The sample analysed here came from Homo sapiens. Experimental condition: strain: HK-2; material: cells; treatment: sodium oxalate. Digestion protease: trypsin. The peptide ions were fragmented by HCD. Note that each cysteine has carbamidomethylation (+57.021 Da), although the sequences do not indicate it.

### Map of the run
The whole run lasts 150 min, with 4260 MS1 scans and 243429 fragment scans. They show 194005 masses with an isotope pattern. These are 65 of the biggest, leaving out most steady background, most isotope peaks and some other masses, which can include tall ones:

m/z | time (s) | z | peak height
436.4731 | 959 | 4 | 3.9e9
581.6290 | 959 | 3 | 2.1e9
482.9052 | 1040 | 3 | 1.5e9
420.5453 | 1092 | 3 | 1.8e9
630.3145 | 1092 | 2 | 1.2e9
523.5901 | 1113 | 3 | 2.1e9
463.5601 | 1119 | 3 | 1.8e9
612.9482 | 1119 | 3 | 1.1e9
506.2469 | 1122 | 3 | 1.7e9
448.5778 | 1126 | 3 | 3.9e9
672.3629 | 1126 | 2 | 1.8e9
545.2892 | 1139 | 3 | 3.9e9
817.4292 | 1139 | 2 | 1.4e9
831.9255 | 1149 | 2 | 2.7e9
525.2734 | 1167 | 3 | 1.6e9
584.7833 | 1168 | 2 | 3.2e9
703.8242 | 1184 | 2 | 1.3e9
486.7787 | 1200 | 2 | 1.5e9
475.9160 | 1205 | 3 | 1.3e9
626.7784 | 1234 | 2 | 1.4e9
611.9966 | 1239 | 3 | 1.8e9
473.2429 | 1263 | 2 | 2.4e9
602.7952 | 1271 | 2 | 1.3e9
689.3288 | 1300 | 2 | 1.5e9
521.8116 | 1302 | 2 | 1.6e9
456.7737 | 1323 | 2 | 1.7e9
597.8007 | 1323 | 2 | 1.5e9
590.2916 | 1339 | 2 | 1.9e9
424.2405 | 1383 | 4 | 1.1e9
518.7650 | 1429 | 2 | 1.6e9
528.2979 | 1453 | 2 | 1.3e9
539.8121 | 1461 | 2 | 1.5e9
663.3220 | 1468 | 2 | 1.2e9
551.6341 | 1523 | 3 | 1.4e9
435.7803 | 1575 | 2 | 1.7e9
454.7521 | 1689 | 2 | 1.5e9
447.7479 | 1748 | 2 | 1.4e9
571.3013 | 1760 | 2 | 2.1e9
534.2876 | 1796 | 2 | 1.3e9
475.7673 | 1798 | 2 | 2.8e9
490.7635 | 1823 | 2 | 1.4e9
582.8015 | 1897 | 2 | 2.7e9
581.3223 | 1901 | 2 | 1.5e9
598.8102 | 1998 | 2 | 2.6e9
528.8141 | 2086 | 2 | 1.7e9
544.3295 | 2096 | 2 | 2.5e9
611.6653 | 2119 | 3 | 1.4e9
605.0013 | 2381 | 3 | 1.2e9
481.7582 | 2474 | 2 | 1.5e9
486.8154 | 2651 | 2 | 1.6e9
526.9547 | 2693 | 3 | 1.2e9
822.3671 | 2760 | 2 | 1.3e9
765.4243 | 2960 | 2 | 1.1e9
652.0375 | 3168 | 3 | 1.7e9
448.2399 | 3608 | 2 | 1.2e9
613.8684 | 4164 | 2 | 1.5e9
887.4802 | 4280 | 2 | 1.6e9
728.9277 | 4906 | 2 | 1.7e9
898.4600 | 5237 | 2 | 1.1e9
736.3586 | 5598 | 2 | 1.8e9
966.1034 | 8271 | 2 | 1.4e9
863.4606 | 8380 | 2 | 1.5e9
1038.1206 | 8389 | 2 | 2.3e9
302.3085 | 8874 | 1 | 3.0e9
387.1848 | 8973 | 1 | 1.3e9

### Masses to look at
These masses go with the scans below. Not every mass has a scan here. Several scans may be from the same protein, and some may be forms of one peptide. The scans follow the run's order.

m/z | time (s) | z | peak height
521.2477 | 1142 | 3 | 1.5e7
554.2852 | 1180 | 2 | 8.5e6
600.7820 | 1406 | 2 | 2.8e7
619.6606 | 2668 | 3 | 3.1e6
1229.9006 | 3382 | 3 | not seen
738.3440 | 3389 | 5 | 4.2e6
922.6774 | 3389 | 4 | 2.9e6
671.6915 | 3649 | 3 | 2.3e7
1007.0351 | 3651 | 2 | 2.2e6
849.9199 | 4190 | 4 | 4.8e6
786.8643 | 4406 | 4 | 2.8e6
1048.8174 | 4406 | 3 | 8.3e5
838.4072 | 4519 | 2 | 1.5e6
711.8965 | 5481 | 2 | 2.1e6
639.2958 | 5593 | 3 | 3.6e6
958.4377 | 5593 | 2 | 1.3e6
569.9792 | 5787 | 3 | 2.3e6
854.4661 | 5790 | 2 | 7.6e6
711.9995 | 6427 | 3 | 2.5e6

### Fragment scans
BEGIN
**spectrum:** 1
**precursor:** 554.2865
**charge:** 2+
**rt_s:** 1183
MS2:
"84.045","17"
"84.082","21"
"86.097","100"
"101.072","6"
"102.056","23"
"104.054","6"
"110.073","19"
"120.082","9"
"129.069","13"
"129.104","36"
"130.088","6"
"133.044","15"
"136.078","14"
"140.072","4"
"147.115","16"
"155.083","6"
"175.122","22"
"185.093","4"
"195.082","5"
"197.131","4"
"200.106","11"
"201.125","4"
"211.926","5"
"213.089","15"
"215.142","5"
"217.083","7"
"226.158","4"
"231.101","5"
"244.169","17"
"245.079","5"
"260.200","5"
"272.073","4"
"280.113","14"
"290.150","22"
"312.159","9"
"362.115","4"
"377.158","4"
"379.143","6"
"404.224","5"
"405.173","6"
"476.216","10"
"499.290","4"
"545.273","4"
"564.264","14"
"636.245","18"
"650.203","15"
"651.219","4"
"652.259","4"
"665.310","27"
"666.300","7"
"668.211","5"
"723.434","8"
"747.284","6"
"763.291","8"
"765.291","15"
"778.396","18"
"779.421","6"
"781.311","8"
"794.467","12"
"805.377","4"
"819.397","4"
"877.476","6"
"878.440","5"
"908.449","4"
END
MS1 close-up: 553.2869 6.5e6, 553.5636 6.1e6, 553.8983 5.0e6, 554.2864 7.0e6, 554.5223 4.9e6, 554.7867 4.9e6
Assignments: [(175.122, "y1 +R"), (404.224, "y4 +ATG"), (564.264, "y5 +C"), (665.310, "y6 +T"), (778.396, "y7 +L"), (877.476, "y8 +V"), (231.101, "b2 +ET"), (213.089, "b2-18"), (312.159, "b3-18"), (102.056, "a1"), (545.273, "parent-18^2"), (84.045, "imm E-18"), (86.097, "imm L/I"), (133.044, "imm C(cam)")]
Match: ETVLTCATGR
Reliability: almost certain, 99%

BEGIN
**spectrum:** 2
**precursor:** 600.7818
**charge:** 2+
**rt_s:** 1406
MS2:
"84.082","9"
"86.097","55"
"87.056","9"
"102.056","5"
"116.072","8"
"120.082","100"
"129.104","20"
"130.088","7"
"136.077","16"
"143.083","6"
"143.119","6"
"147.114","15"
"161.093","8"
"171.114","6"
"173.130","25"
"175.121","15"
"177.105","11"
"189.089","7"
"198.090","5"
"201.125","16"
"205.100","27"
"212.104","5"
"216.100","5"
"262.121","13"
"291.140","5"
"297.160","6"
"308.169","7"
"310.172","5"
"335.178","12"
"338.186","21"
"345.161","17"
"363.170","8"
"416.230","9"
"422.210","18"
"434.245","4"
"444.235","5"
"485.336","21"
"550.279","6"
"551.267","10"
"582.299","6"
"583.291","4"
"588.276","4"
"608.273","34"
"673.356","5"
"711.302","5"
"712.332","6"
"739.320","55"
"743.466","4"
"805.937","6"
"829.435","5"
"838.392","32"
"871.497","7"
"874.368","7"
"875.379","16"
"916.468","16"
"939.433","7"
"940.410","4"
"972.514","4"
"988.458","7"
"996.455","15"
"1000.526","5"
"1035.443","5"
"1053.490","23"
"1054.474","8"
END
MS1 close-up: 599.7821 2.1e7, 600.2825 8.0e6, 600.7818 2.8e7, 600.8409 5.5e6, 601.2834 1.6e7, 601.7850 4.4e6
Assignments: [(147.114, "y1 +K"), (335.178, "y3 +GM"), (422.210, "y4 +S"), (608.273, "y6 +GE"), (739.320, "y7 +M"), (838.392, "y8 +V"), (939.433, "y9 +T"), (996.455, "y10 +G"), (1053.490, "y11 +G"), (205.100, "b2 +FG"), (262.121, "b3 +G"), (363.170, "b4 +T"), (129.104, "y1-18"), (130.088, "y1-17"), (345.161, "b4-18"), (444.235, "b5-18"), (177.105, "a2"), (173.130, "int. TV-28"), (198.090, "int. GGT-18"), (201.125, "int. TV"), (216.100, "int. GGT"), (84.082, "imm K-17"), (102.056, "imm E"), (120.082, "imm F")]
Match: FGGTVMGESGMK
Reliability: almost certain, 99%

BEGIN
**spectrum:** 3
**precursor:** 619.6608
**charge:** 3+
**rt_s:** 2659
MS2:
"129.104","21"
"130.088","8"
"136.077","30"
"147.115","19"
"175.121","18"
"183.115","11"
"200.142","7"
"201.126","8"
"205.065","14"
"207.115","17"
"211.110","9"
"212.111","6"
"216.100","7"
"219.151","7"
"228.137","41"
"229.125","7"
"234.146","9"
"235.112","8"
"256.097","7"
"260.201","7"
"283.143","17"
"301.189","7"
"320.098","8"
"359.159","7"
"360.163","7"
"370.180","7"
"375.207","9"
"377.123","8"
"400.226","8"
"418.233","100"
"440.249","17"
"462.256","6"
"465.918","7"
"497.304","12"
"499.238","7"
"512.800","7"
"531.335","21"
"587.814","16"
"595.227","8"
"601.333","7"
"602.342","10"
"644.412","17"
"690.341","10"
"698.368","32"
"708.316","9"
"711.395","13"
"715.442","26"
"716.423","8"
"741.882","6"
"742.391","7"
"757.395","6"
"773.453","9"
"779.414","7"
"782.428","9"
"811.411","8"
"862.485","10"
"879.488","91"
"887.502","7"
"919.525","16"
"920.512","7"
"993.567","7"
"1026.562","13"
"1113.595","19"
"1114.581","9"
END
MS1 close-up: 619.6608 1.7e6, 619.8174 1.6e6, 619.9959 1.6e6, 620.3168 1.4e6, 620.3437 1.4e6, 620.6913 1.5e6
Assignments: [(175.121, "y1 +R"), (711.395, "y6"), (879.488, "y8 +PA"), (440.249, "y8^2"), (1026.562, "y9 +F"), (1113.595, "y10 +S"), (698.368, "y13^2 +PGQ"), (741.882, "y14^2 +S"), (228.137, "b2 +LN"), (375.207, "b3 +F"), (211.110, "b2-17"), (200.142, "a2"), (283.143, "int. PGQ")]
Match: LNFSPGQSFPASQAHLR
Reliability: almost certain, 99%

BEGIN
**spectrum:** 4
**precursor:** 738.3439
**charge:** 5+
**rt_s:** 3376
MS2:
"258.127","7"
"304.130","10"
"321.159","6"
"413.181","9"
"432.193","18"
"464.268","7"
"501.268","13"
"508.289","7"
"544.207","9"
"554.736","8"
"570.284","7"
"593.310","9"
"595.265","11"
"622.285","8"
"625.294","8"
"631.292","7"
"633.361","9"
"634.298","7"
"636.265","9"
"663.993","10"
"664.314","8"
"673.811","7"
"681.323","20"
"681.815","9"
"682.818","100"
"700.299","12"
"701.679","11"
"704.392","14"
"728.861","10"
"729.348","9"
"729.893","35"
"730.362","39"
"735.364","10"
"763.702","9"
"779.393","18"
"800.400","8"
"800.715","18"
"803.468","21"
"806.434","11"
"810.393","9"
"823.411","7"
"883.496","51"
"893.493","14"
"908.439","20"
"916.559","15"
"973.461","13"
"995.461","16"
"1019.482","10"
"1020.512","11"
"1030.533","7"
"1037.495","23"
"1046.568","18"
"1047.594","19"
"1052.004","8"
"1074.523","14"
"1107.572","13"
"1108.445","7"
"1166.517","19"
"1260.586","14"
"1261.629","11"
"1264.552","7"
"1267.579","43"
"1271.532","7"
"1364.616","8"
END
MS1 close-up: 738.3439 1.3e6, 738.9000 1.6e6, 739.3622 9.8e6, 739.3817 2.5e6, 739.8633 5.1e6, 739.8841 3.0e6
Assignments: [(508.289, "y4"), (893.493, "y8"), (1030.533, "y9 +H"), (995.461, "y17^2"), (1052.004, "y18^2 +L"), (701.679, "y18^3"), (763.702, "y19^3 +W"), (631.292, "b5"), (1108.445, "b9"), (554.736, "b9^2"), (1271.532, "b10 +Y"), (636.265, "b10^2"), (700.299, "b11^2 +Q"), (681.323, "y12-18^2"), (681.815, "y12-17^2")]
Match: YKDHSPCYGYQWLSEEHQDAYHSANLVFSR
Reliability: highly likely, 90%
Probable second peptide in the scan: QSDVMIVAGTLTNK [z=2] - y6 633.361, y8 803.468, y9 916.559, y10 1047.594

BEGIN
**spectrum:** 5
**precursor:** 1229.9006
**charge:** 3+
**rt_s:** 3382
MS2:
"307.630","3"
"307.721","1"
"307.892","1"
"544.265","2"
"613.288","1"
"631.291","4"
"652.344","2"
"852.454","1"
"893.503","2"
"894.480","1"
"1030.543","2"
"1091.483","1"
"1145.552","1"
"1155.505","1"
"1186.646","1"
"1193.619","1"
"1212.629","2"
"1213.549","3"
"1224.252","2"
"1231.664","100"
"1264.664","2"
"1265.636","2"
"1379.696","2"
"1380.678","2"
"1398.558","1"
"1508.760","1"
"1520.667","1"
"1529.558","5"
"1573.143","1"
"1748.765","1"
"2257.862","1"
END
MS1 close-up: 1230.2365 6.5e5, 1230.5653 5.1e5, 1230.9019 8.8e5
Same neutral mass as scan 4, at another charge and at about the same time. The peaks in common include scan 4's b5, y8 and y9.
Assignments: [(893.503, "y8"), (1030.543, "y9 +H"), (1193.619, "y10 +Y"), (1264.664, "y11 +A"), (1379.696, "y12 +D"), (544.265, "b4"), (631.291, "b5 +S"), (1520.667, "y25-17^2"), (613.288, "b5-18"), (307.630, "b5-17^2"), (1748.765, "b29-17^2")]
Match: YKDHSPCYGYQWLSEEHQDAYHSANLVFSR
Reliability: about even, 60%

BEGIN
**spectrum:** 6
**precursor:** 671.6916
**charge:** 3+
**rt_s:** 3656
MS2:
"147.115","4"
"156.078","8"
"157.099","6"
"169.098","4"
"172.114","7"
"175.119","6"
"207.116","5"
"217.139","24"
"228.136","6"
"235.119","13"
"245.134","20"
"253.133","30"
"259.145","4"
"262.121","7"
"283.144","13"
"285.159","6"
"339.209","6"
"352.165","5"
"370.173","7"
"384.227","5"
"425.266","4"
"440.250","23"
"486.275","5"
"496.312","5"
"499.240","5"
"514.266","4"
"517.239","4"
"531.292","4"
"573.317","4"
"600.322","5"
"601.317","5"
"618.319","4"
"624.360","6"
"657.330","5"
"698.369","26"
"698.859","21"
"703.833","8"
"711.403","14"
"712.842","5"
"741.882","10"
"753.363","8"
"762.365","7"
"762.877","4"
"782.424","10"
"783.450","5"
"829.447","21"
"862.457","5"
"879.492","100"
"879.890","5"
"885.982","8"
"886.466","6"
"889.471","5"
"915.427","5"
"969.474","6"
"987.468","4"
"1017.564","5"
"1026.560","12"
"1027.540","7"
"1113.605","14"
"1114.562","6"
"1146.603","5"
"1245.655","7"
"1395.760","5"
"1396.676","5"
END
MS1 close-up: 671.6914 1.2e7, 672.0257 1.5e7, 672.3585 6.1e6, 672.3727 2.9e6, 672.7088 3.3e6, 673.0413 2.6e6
Relative to scan 3, this peptide measures about 156.09 Da heavier. The peaks in common include scan 3's y1, y6, y8, y8^2, y9, y10, y13^2 and y14^2. Moved by the same mass: scan 3's b2 to 384.227 (b4 here), b3 to 531.292 (b5 here).
Assignments: [(175.119, "y1 +R"), (425.266, "y3 +HL"), (496.312, "y4 +A"), (624.360, "y5 +Q"), (711.403, "y6 +S"), (782.424, "y7 +A"), (879.492, "y8 +P"), (440.250, "y8^2"), (1026.560, "y9 +F"), (1113.605, "y10 +S"), (698.369, "y13^2 +PGQ"), (741.882, "y14^2 +S"), (157.099, "b2 +VG"), (384.227, "b4 +LN"), (531.292, "b5 +F"), (618.319, "b6 +S"), (862.457, "y8-17"), (514.266, "b5-17"), (600.322, "b6-18"), (969.474, "b10-18"), (169.098, "int. PA"), (228.136, "int. LN"), (262.121, "int. NF"), (283.144, "int. PGQ"), (285.159, "int. GLN"), (370.173, "int. SPGQ")]
Match: VGLNFSPGQSFPASQAHLR
Reliability: almost certain, 99%

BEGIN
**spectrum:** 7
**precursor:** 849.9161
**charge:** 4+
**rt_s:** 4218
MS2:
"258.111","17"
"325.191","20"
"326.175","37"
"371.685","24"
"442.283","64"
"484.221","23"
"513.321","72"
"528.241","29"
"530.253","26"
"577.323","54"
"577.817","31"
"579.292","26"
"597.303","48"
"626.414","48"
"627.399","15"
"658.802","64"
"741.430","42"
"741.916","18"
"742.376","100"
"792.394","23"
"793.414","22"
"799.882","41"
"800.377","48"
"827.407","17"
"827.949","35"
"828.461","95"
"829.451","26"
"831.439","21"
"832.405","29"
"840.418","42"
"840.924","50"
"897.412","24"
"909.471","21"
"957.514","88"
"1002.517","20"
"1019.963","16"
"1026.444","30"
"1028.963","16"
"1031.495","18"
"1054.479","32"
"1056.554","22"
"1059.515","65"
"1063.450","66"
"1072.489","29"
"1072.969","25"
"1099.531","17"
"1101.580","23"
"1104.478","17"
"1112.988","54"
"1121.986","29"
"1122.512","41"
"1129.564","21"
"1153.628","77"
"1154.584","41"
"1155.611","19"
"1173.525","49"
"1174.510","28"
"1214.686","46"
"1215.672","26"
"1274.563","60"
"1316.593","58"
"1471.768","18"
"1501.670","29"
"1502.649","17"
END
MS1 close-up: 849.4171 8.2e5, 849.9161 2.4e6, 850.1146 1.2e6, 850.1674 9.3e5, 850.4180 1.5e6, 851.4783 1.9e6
Assignments: [(442.283, "y4"), (513.321, "y5 +A"), (626.414, "y6 +I"), (741.430, "y7 +D"), (828.461, "y8 +S"), (957.514, "y9 +E"), (1056.554, "y10 +V"), (1153.628, "y11 +P"), (577.323, "y11^2"), (1173.525, "y22^2"), (484.221, "b5"), (597.303, "b6 +L"), (793.414, "b8 +PV"), (1028.963, "b19^2"), (1072.489, "b20^2 +S"), (1121.986, "b21^2 +V"), (579.292, "b6-18"), (1019.963, "b19-18^2"), (1063.450, "b20-18^2"), (1112.988, "b21-18^2"), (326.175, "int. PVE")]
Match: SGTHTLPVEQGDM(+15.99)QGHFSMSVPVESDIAPVAR picked at isotope +1
Reliability: about even, 50%
Other possibilities: SGTHTLPVEQ(+0.98)GDM(+15.99)QGHFSMSVPVESDIAPVAR [less likely, 10%]; SGTHTLPVEQ(+0.98)GDMQGHFSM(+15.99)SVPVESDIAPVAR [less likely, 10%]; SGTHTLPVEQGDM(+15.99)Q(+0.98)GHFSMSVPVESDIAPVAR [less likely, 10%]

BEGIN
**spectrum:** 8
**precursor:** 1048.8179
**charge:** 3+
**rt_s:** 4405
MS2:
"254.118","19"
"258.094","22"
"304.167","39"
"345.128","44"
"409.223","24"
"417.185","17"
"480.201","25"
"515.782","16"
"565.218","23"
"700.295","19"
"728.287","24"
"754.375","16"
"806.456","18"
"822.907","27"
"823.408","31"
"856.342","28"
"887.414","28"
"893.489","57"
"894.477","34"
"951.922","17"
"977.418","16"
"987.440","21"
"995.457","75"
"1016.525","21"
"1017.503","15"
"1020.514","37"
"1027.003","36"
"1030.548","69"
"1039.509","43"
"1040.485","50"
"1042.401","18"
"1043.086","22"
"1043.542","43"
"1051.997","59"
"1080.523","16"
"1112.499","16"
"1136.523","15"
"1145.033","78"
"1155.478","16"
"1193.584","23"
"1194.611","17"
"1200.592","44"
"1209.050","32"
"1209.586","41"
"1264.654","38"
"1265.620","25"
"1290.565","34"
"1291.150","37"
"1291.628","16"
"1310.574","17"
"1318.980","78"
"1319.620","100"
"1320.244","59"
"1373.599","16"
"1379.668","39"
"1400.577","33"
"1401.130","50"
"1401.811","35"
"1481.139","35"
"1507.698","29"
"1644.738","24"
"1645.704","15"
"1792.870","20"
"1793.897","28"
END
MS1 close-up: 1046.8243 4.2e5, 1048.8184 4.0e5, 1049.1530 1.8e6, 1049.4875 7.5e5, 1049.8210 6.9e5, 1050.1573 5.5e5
Relative to scan 4, the neutral mass is about 543.25 Da lighter. Recurring here: scan 4's y8, y9, y17^2 and y18^2.
Assignments: [(409.223, "y3 +FSR"), (806.456, "y7"), (893.489, "y8 +S"), (1030.548, "y9 +H"), (515.782, "y9^2"), (1193.584, "y10 +Y"), (1264.654, "y11 +A"), (1379.668, "y12 +D"), (754.375, "y13^2 +Q"), (822.907, "y14^2 +H"), (887.414, "y15^2 +E"), (951.922, "y16^2 +E"), (995.457, "y17^2 +S"), (1051.997, "y18^2 +L"), (1145.033, "y19^2 +W"), (1209.050, "y20^2 +Q"), (987.440, "y24^3"), (345.128, "b3 +SPC"), (565.218, "b5 +YG"), (856.342, "b7 +YQ"), (1042.401, "b8 +W"), (1155.478, "b9 +L"), (1136.523, "y19-17^2"), (1310.574, "y22-17^2"), (823.408, "y14^2 isotope")]
Match: SPCYGYQWLSEEHQDAYHSANLVFSR
Reliability: almost certain, 99%

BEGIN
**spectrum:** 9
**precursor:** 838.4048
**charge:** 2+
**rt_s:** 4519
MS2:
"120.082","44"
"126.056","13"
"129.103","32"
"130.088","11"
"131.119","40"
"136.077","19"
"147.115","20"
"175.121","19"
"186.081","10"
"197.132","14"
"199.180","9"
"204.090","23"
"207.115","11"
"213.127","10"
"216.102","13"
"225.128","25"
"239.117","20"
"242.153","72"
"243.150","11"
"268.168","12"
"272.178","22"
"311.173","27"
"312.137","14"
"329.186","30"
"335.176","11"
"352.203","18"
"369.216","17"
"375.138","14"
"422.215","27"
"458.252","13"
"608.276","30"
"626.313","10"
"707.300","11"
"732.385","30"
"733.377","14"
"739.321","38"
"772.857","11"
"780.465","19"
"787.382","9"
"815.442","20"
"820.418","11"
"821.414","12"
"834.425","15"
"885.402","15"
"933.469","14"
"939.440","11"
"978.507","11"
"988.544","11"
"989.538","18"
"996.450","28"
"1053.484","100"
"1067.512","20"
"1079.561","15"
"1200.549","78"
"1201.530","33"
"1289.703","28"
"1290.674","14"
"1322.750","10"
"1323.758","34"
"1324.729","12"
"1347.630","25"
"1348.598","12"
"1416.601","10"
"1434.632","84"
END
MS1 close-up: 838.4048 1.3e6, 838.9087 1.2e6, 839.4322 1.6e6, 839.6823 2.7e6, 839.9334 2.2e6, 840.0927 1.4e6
Compared with scan 2, this peptide measures about 475.25 Da heavier. Recurring here: that scan's y1, y3, y4, y6, y7, y9, y10 and y11.
Assignments: [(147.115, "y1 +K"), (335.176, "y3 +GM"), (422.215, "y4 +S"), (608.276, "y6 +GE"), (739.321, "y7 +M"), (939.440, "y9 +TV"), (996.450, "y10 +G"), (1053.484, "y11 +G"), (1200.549, "y12 +F"), (1347.630, "y13 +F"), (242.153, "b2 +LQ"), (329.186, "b3 +S"), (129.103, "y1-18"), (130.088, "y1-17"), (772.857, "y15-18^2"), (225.128, "b2-17"), (311.173, "b3-18"), (458.252, "b4-18"), (820.418, "b8-18"), (216.102, "int. QS"), (120.082, "imm F")]
Match: LQSFFGGTVMGESGMK
Reliability: almost certain, 99%

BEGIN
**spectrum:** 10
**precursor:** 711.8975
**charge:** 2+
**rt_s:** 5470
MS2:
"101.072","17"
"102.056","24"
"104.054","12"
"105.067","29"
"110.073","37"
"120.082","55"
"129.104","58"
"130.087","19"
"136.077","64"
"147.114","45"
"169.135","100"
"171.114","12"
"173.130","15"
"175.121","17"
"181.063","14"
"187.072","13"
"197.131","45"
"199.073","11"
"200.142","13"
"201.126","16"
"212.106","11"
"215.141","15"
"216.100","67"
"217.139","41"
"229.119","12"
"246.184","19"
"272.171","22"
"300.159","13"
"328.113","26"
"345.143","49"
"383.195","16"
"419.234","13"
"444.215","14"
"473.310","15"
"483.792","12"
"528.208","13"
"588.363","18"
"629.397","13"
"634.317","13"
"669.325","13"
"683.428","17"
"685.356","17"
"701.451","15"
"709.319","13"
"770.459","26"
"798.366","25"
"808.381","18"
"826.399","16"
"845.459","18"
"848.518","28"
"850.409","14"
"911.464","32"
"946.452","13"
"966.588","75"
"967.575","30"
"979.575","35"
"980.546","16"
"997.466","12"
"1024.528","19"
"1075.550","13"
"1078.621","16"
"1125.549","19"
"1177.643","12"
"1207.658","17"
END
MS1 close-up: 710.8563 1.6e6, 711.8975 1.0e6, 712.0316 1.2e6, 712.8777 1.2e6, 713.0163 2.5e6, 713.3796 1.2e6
Assignments: [(147.114, "y1 +K"), (246.184, "y2 +V"), (588.363, "y5 +TIQ"), (701.451, "y6 +L"), (848.518, "y7 +F"), (979.575, "y8 +M"), (1078.621, "y9 +V"), (1207.658, "y10 +E"), (216.100, "b2 +SQ"), (345.143, "b3 +E"), (444.215, "b4 +V"), (129.104, "y1-18"), (130.087, "y1-17"), (199.073, "b2-17"), (328.113, "b3-17"), (101.072, "imm Q"), (102.056, "imm E"), (104.054, "imm M"), (120.082, "imm F")]
Match: SQEVMFLTIQVK
Reliability: almost certain, 99%

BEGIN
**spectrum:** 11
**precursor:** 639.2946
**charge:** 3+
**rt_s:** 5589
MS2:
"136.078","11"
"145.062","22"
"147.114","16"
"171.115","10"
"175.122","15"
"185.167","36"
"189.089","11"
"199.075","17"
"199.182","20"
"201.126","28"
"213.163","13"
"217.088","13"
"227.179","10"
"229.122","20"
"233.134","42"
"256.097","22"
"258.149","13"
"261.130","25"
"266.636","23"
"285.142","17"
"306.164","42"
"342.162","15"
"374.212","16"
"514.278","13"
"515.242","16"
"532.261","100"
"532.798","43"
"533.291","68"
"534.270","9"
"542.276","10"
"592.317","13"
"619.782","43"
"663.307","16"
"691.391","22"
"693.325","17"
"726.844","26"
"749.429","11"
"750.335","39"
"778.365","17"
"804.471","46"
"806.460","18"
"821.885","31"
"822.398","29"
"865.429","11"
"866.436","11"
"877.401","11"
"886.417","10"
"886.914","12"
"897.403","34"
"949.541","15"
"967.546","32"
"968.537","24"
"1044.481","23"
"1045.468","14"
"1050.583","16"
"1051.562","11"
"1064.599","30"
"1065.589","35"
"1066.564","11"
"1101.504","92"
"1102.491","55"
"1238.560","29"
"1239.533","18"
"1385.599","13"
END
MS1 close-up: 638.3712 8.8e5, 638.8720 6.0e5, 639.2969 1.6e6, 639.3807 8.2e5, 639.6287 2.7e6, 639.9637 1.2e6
Assignments: [(175.122, "y1 +R"), (306.164, "y2 +M"), (532.261, "y4 +PE"), (266.636, "y4^2"), (663.307, "y5 +M"), (750.335, "y6 +S"), (897.403, "y7 +F"), (1044.481, "y8 +F"), (1101.504, "y9 +G"), (1238.560, "y10 +H"), (619.782, "y10^2"), (1385.599, "y11 +F"), (693.325, "y11^2"), (778.365, "y13^2 +AV"), (821.885, "y14^2 +S"), (886.417, "y15^2 +E"), (145.062, "b2 +GS"), (515.242, "y4-17"), (877.401, "y15-18^2"), (256.097, "b3-18"), (258.149, "int. SAV"), (342.162, "int. FHG"), (886.914, "y15^2 isotope")]
Match: GSESAVFHGFFSMPEMR
Reliability: almost certain, 99%

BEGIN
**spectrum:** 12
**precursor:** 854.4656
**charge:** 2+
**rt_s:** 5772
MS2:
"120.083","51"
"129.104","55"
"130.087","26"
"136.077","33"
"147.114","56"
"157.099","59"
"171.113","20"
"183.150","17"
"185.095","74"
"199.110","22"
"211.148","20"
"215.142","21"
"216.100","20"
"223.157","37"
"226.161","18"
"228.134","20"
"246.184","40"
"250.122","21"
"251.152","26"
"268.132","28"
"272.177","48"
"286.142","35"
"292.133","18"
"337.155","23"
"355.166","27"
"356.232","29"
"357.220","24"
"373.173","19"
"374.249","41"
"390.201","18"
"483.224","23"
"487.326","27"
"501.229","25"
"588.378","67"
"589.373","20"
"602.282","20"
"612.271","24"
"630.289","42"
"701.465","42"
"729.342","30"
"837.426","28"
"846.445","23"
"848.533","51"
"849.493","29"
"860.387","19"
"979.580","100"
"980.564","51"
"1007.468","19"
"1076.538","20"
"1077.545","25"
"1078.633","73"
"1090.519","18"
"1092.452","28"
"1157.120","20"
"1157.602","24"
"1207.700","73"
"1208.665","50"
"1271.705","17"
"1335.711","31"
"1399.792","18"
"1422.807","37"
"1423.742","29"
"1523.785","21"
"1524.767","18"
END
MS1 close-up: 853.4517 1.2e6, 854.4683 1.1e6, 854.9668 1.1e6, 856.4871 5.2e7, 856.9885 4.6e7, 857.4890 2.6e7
Compared with scan 10, the neutral mass is about 285.14 Da heavier. Shared peaks include scan 10's y1, y2, y6, y7, y8 and y9. Shifted by that mass: scan 10's b2 to 501.229 (b5 here), b3 to 630.289 (b6 here), b4 to 729.342 (b7 here).
Assignments: [(147.114, "y1 +K"), (246.184, "y2 +V"), (374.249, "y3 +Q"), (487.326, "y4 +I"), (588.378, "y5 +T"), (701.465, "y6 +L"), (848.533, "y7 +F"), (979.580, "y8 +M"), (1078.633, "y9 +V"), (1207.700, "y10 +E"), (1335.711, "y11 +Q"), (1422.807, "y12 +S"), (1523.785, "y13 +T"), (185.095, "b2 +SP"), (286.142, "b3 +T"), (373.173, "b4 +S"), (501.229, "b5 +Q"), (630.289, "b6 +E"), (729.342, "b7 +V"), (860.387, "b8 +M"), (1007.468, "b9 +F"), (129.104, "y1-18"), (130.087, "y1-17"), (356.232, "y3-18"), (357.220, "y3-17"), (268.132, "b3-18"), (355.166, "b4-18"), (483.224, "b5-18"), (612.271, "b6-18"), (157.099, "a2"), (602.282, "a6"), (171.113, "int. PT-28"), (199.110, "int. PT"), (215.142, "int. LT"), (216.100, "int. SQ"), (228.134, "int. QV"), (120.083, "imm F")]
Match: SPTSQEVMFLTIQVK
Reliability: almost certain, 99%

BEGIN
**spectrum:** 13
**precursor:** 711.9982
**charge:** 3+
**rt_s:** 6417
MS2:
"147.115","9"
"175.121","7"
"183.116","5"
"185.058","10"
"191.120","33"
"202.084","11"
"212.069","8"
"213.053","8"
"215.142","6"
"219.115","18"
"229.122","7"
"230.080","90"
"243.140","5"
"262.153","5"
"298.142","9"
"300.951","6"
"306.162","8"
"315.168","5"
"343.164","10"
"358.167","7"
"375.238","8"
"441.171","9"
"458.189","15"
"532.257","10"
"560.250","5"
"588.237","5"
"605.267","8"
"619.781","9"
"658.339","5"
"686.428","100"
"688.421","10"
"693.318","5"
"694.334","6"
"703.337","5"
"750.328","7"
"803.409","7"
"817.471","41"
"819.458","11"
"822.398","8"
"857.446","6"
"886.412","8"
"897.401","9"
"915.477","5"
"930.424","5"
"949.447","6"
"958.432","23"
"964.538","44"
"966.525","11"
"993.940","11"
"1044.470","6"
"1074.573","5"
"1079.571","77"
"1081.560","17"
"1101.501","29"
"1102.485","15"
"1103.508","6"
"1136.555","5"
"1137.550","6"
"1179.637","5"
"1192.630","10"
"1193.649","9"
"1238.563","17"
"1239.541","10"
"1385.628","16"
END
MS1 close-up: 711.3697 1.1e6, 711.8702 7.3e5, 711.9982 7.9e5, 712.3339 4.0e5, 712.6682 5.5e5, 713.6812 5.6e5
Compared with scan 11, the neutral mass is about 218.11 Da heavier. Shared peaks include that scan's y7, y8, y9, y10, y10^2, y11, y11^2 and y15^2.
Assignments: [(175.121, "y1 +R"), (306.162, "y2 +M"), (532.257, "y4 +PE"), (750.328, "y6 +SM"), (897.401, "y7 +F"), (1044.470, "y8 +F"), (1101.501, "y9 +G"), (1238.563, "y10 +H"), (619.781, "y10^2"), (1385.628, "y11 +F"), (693.318, "y11^2"), (886.412, "y15^2"), (958.432, "y17^2 +GS"), (993.940, "y18^2 +A"), (219.115, "b2 +FA"), (949.447, "y17-18^2"), (191.120, "a2")]
Match: FAGSESAVFHGFFSMPEMR
Reliability: almost certain, 99%

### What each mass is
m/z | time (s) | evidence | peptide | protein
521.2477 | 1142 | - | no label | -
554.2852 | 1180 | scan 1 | ETVLTCATGR | ITGA3
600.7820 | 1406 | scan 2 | FGGTVMGESGMK | ITGA3
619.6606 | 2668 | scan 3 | LNFSPGQSFPASQAHLR | A2M of Bos taurus, a contaminant
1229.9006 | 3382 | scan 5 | YKDHSPCYGYQWLSEEHQDAYHSANLVFSR (uncertain) | A2M of Bos taurus, a contaminant, if the peptide is right
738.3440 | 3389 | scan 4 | YKDHSPCYGYQWLSEEHQDAYHSANLVFSR | A2M of Bos taurus, a contaminant
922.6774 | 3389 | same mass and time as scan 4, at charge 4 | YKDHSPCYGYQWLSEEHQDAYHSANLVFSR | A2M of Bos taurus, a contaminant
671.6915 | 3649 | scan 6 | VGLNFSPGQSFPASQAHLR | A2M of Bos taurus, a contaminant
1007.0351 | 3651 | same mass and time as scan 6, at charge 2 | VGLNFSPGQSFPASQAHLR | A2M of Bos taurus, a contaminant
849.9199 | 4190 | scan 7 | SGTHTLPVEQGDM(+15.99)QGHFSMSVPVESDIAPVAR picked at isotope +1 (modification uncertain) | A2M of Bos taurus, a contaminant
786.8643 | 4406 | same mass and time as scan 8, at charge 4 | SPCYGYQWLSEEHQDAYHSANLVFSR | A2M of Bos taurus, a contaminant
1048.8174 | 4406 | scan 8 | SPCYGYQWLSEEHQDAYHSANLVFSR | A2M of Bos taurus, a contaminant
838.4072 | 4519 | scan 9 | LQSFFGGTVMGESGMK | ITGA3
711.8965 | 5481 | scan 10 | SQEVMFLTIQVK | A2M of Bos taurus, a contaminant
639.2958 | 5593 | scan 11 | GSESAVFHGFFSMPEMR | ITGA3
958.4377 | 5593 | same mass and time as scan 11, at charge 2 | GSESAVFHGFFSMPEMR | ITGA3
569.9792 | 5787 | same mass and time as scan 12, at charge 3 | SPTSQEVMFLTIQVK | A2M of Bos taurus, a contaminant
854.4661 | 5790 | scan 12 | SPTSQEVMFLTIQVK | A2M of Bos taurus, a contaminant
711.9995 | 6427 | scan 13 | FAGSESAVFHGFFSMPEMR | ITGA3

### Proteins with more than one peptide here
- Scans 1, 2, 9, 11 and 13: 5 peptides of Integrin alpha-3 (ITGA3, P26006). These scans cover residues 531-549, 771-786 and 899-908 of its 1051 residues.
- Scans 3, 4, 6, 7, 8, 10 and 12: 7 peptides of Alpha-2-macroglobulin (A2M, Q7SIH1, Bos taurus), a common contaminant. These scans cover residues 94-108, 425-454, 508-539 and 568-586 of its 1510 residues. Scan 5 may belong here too.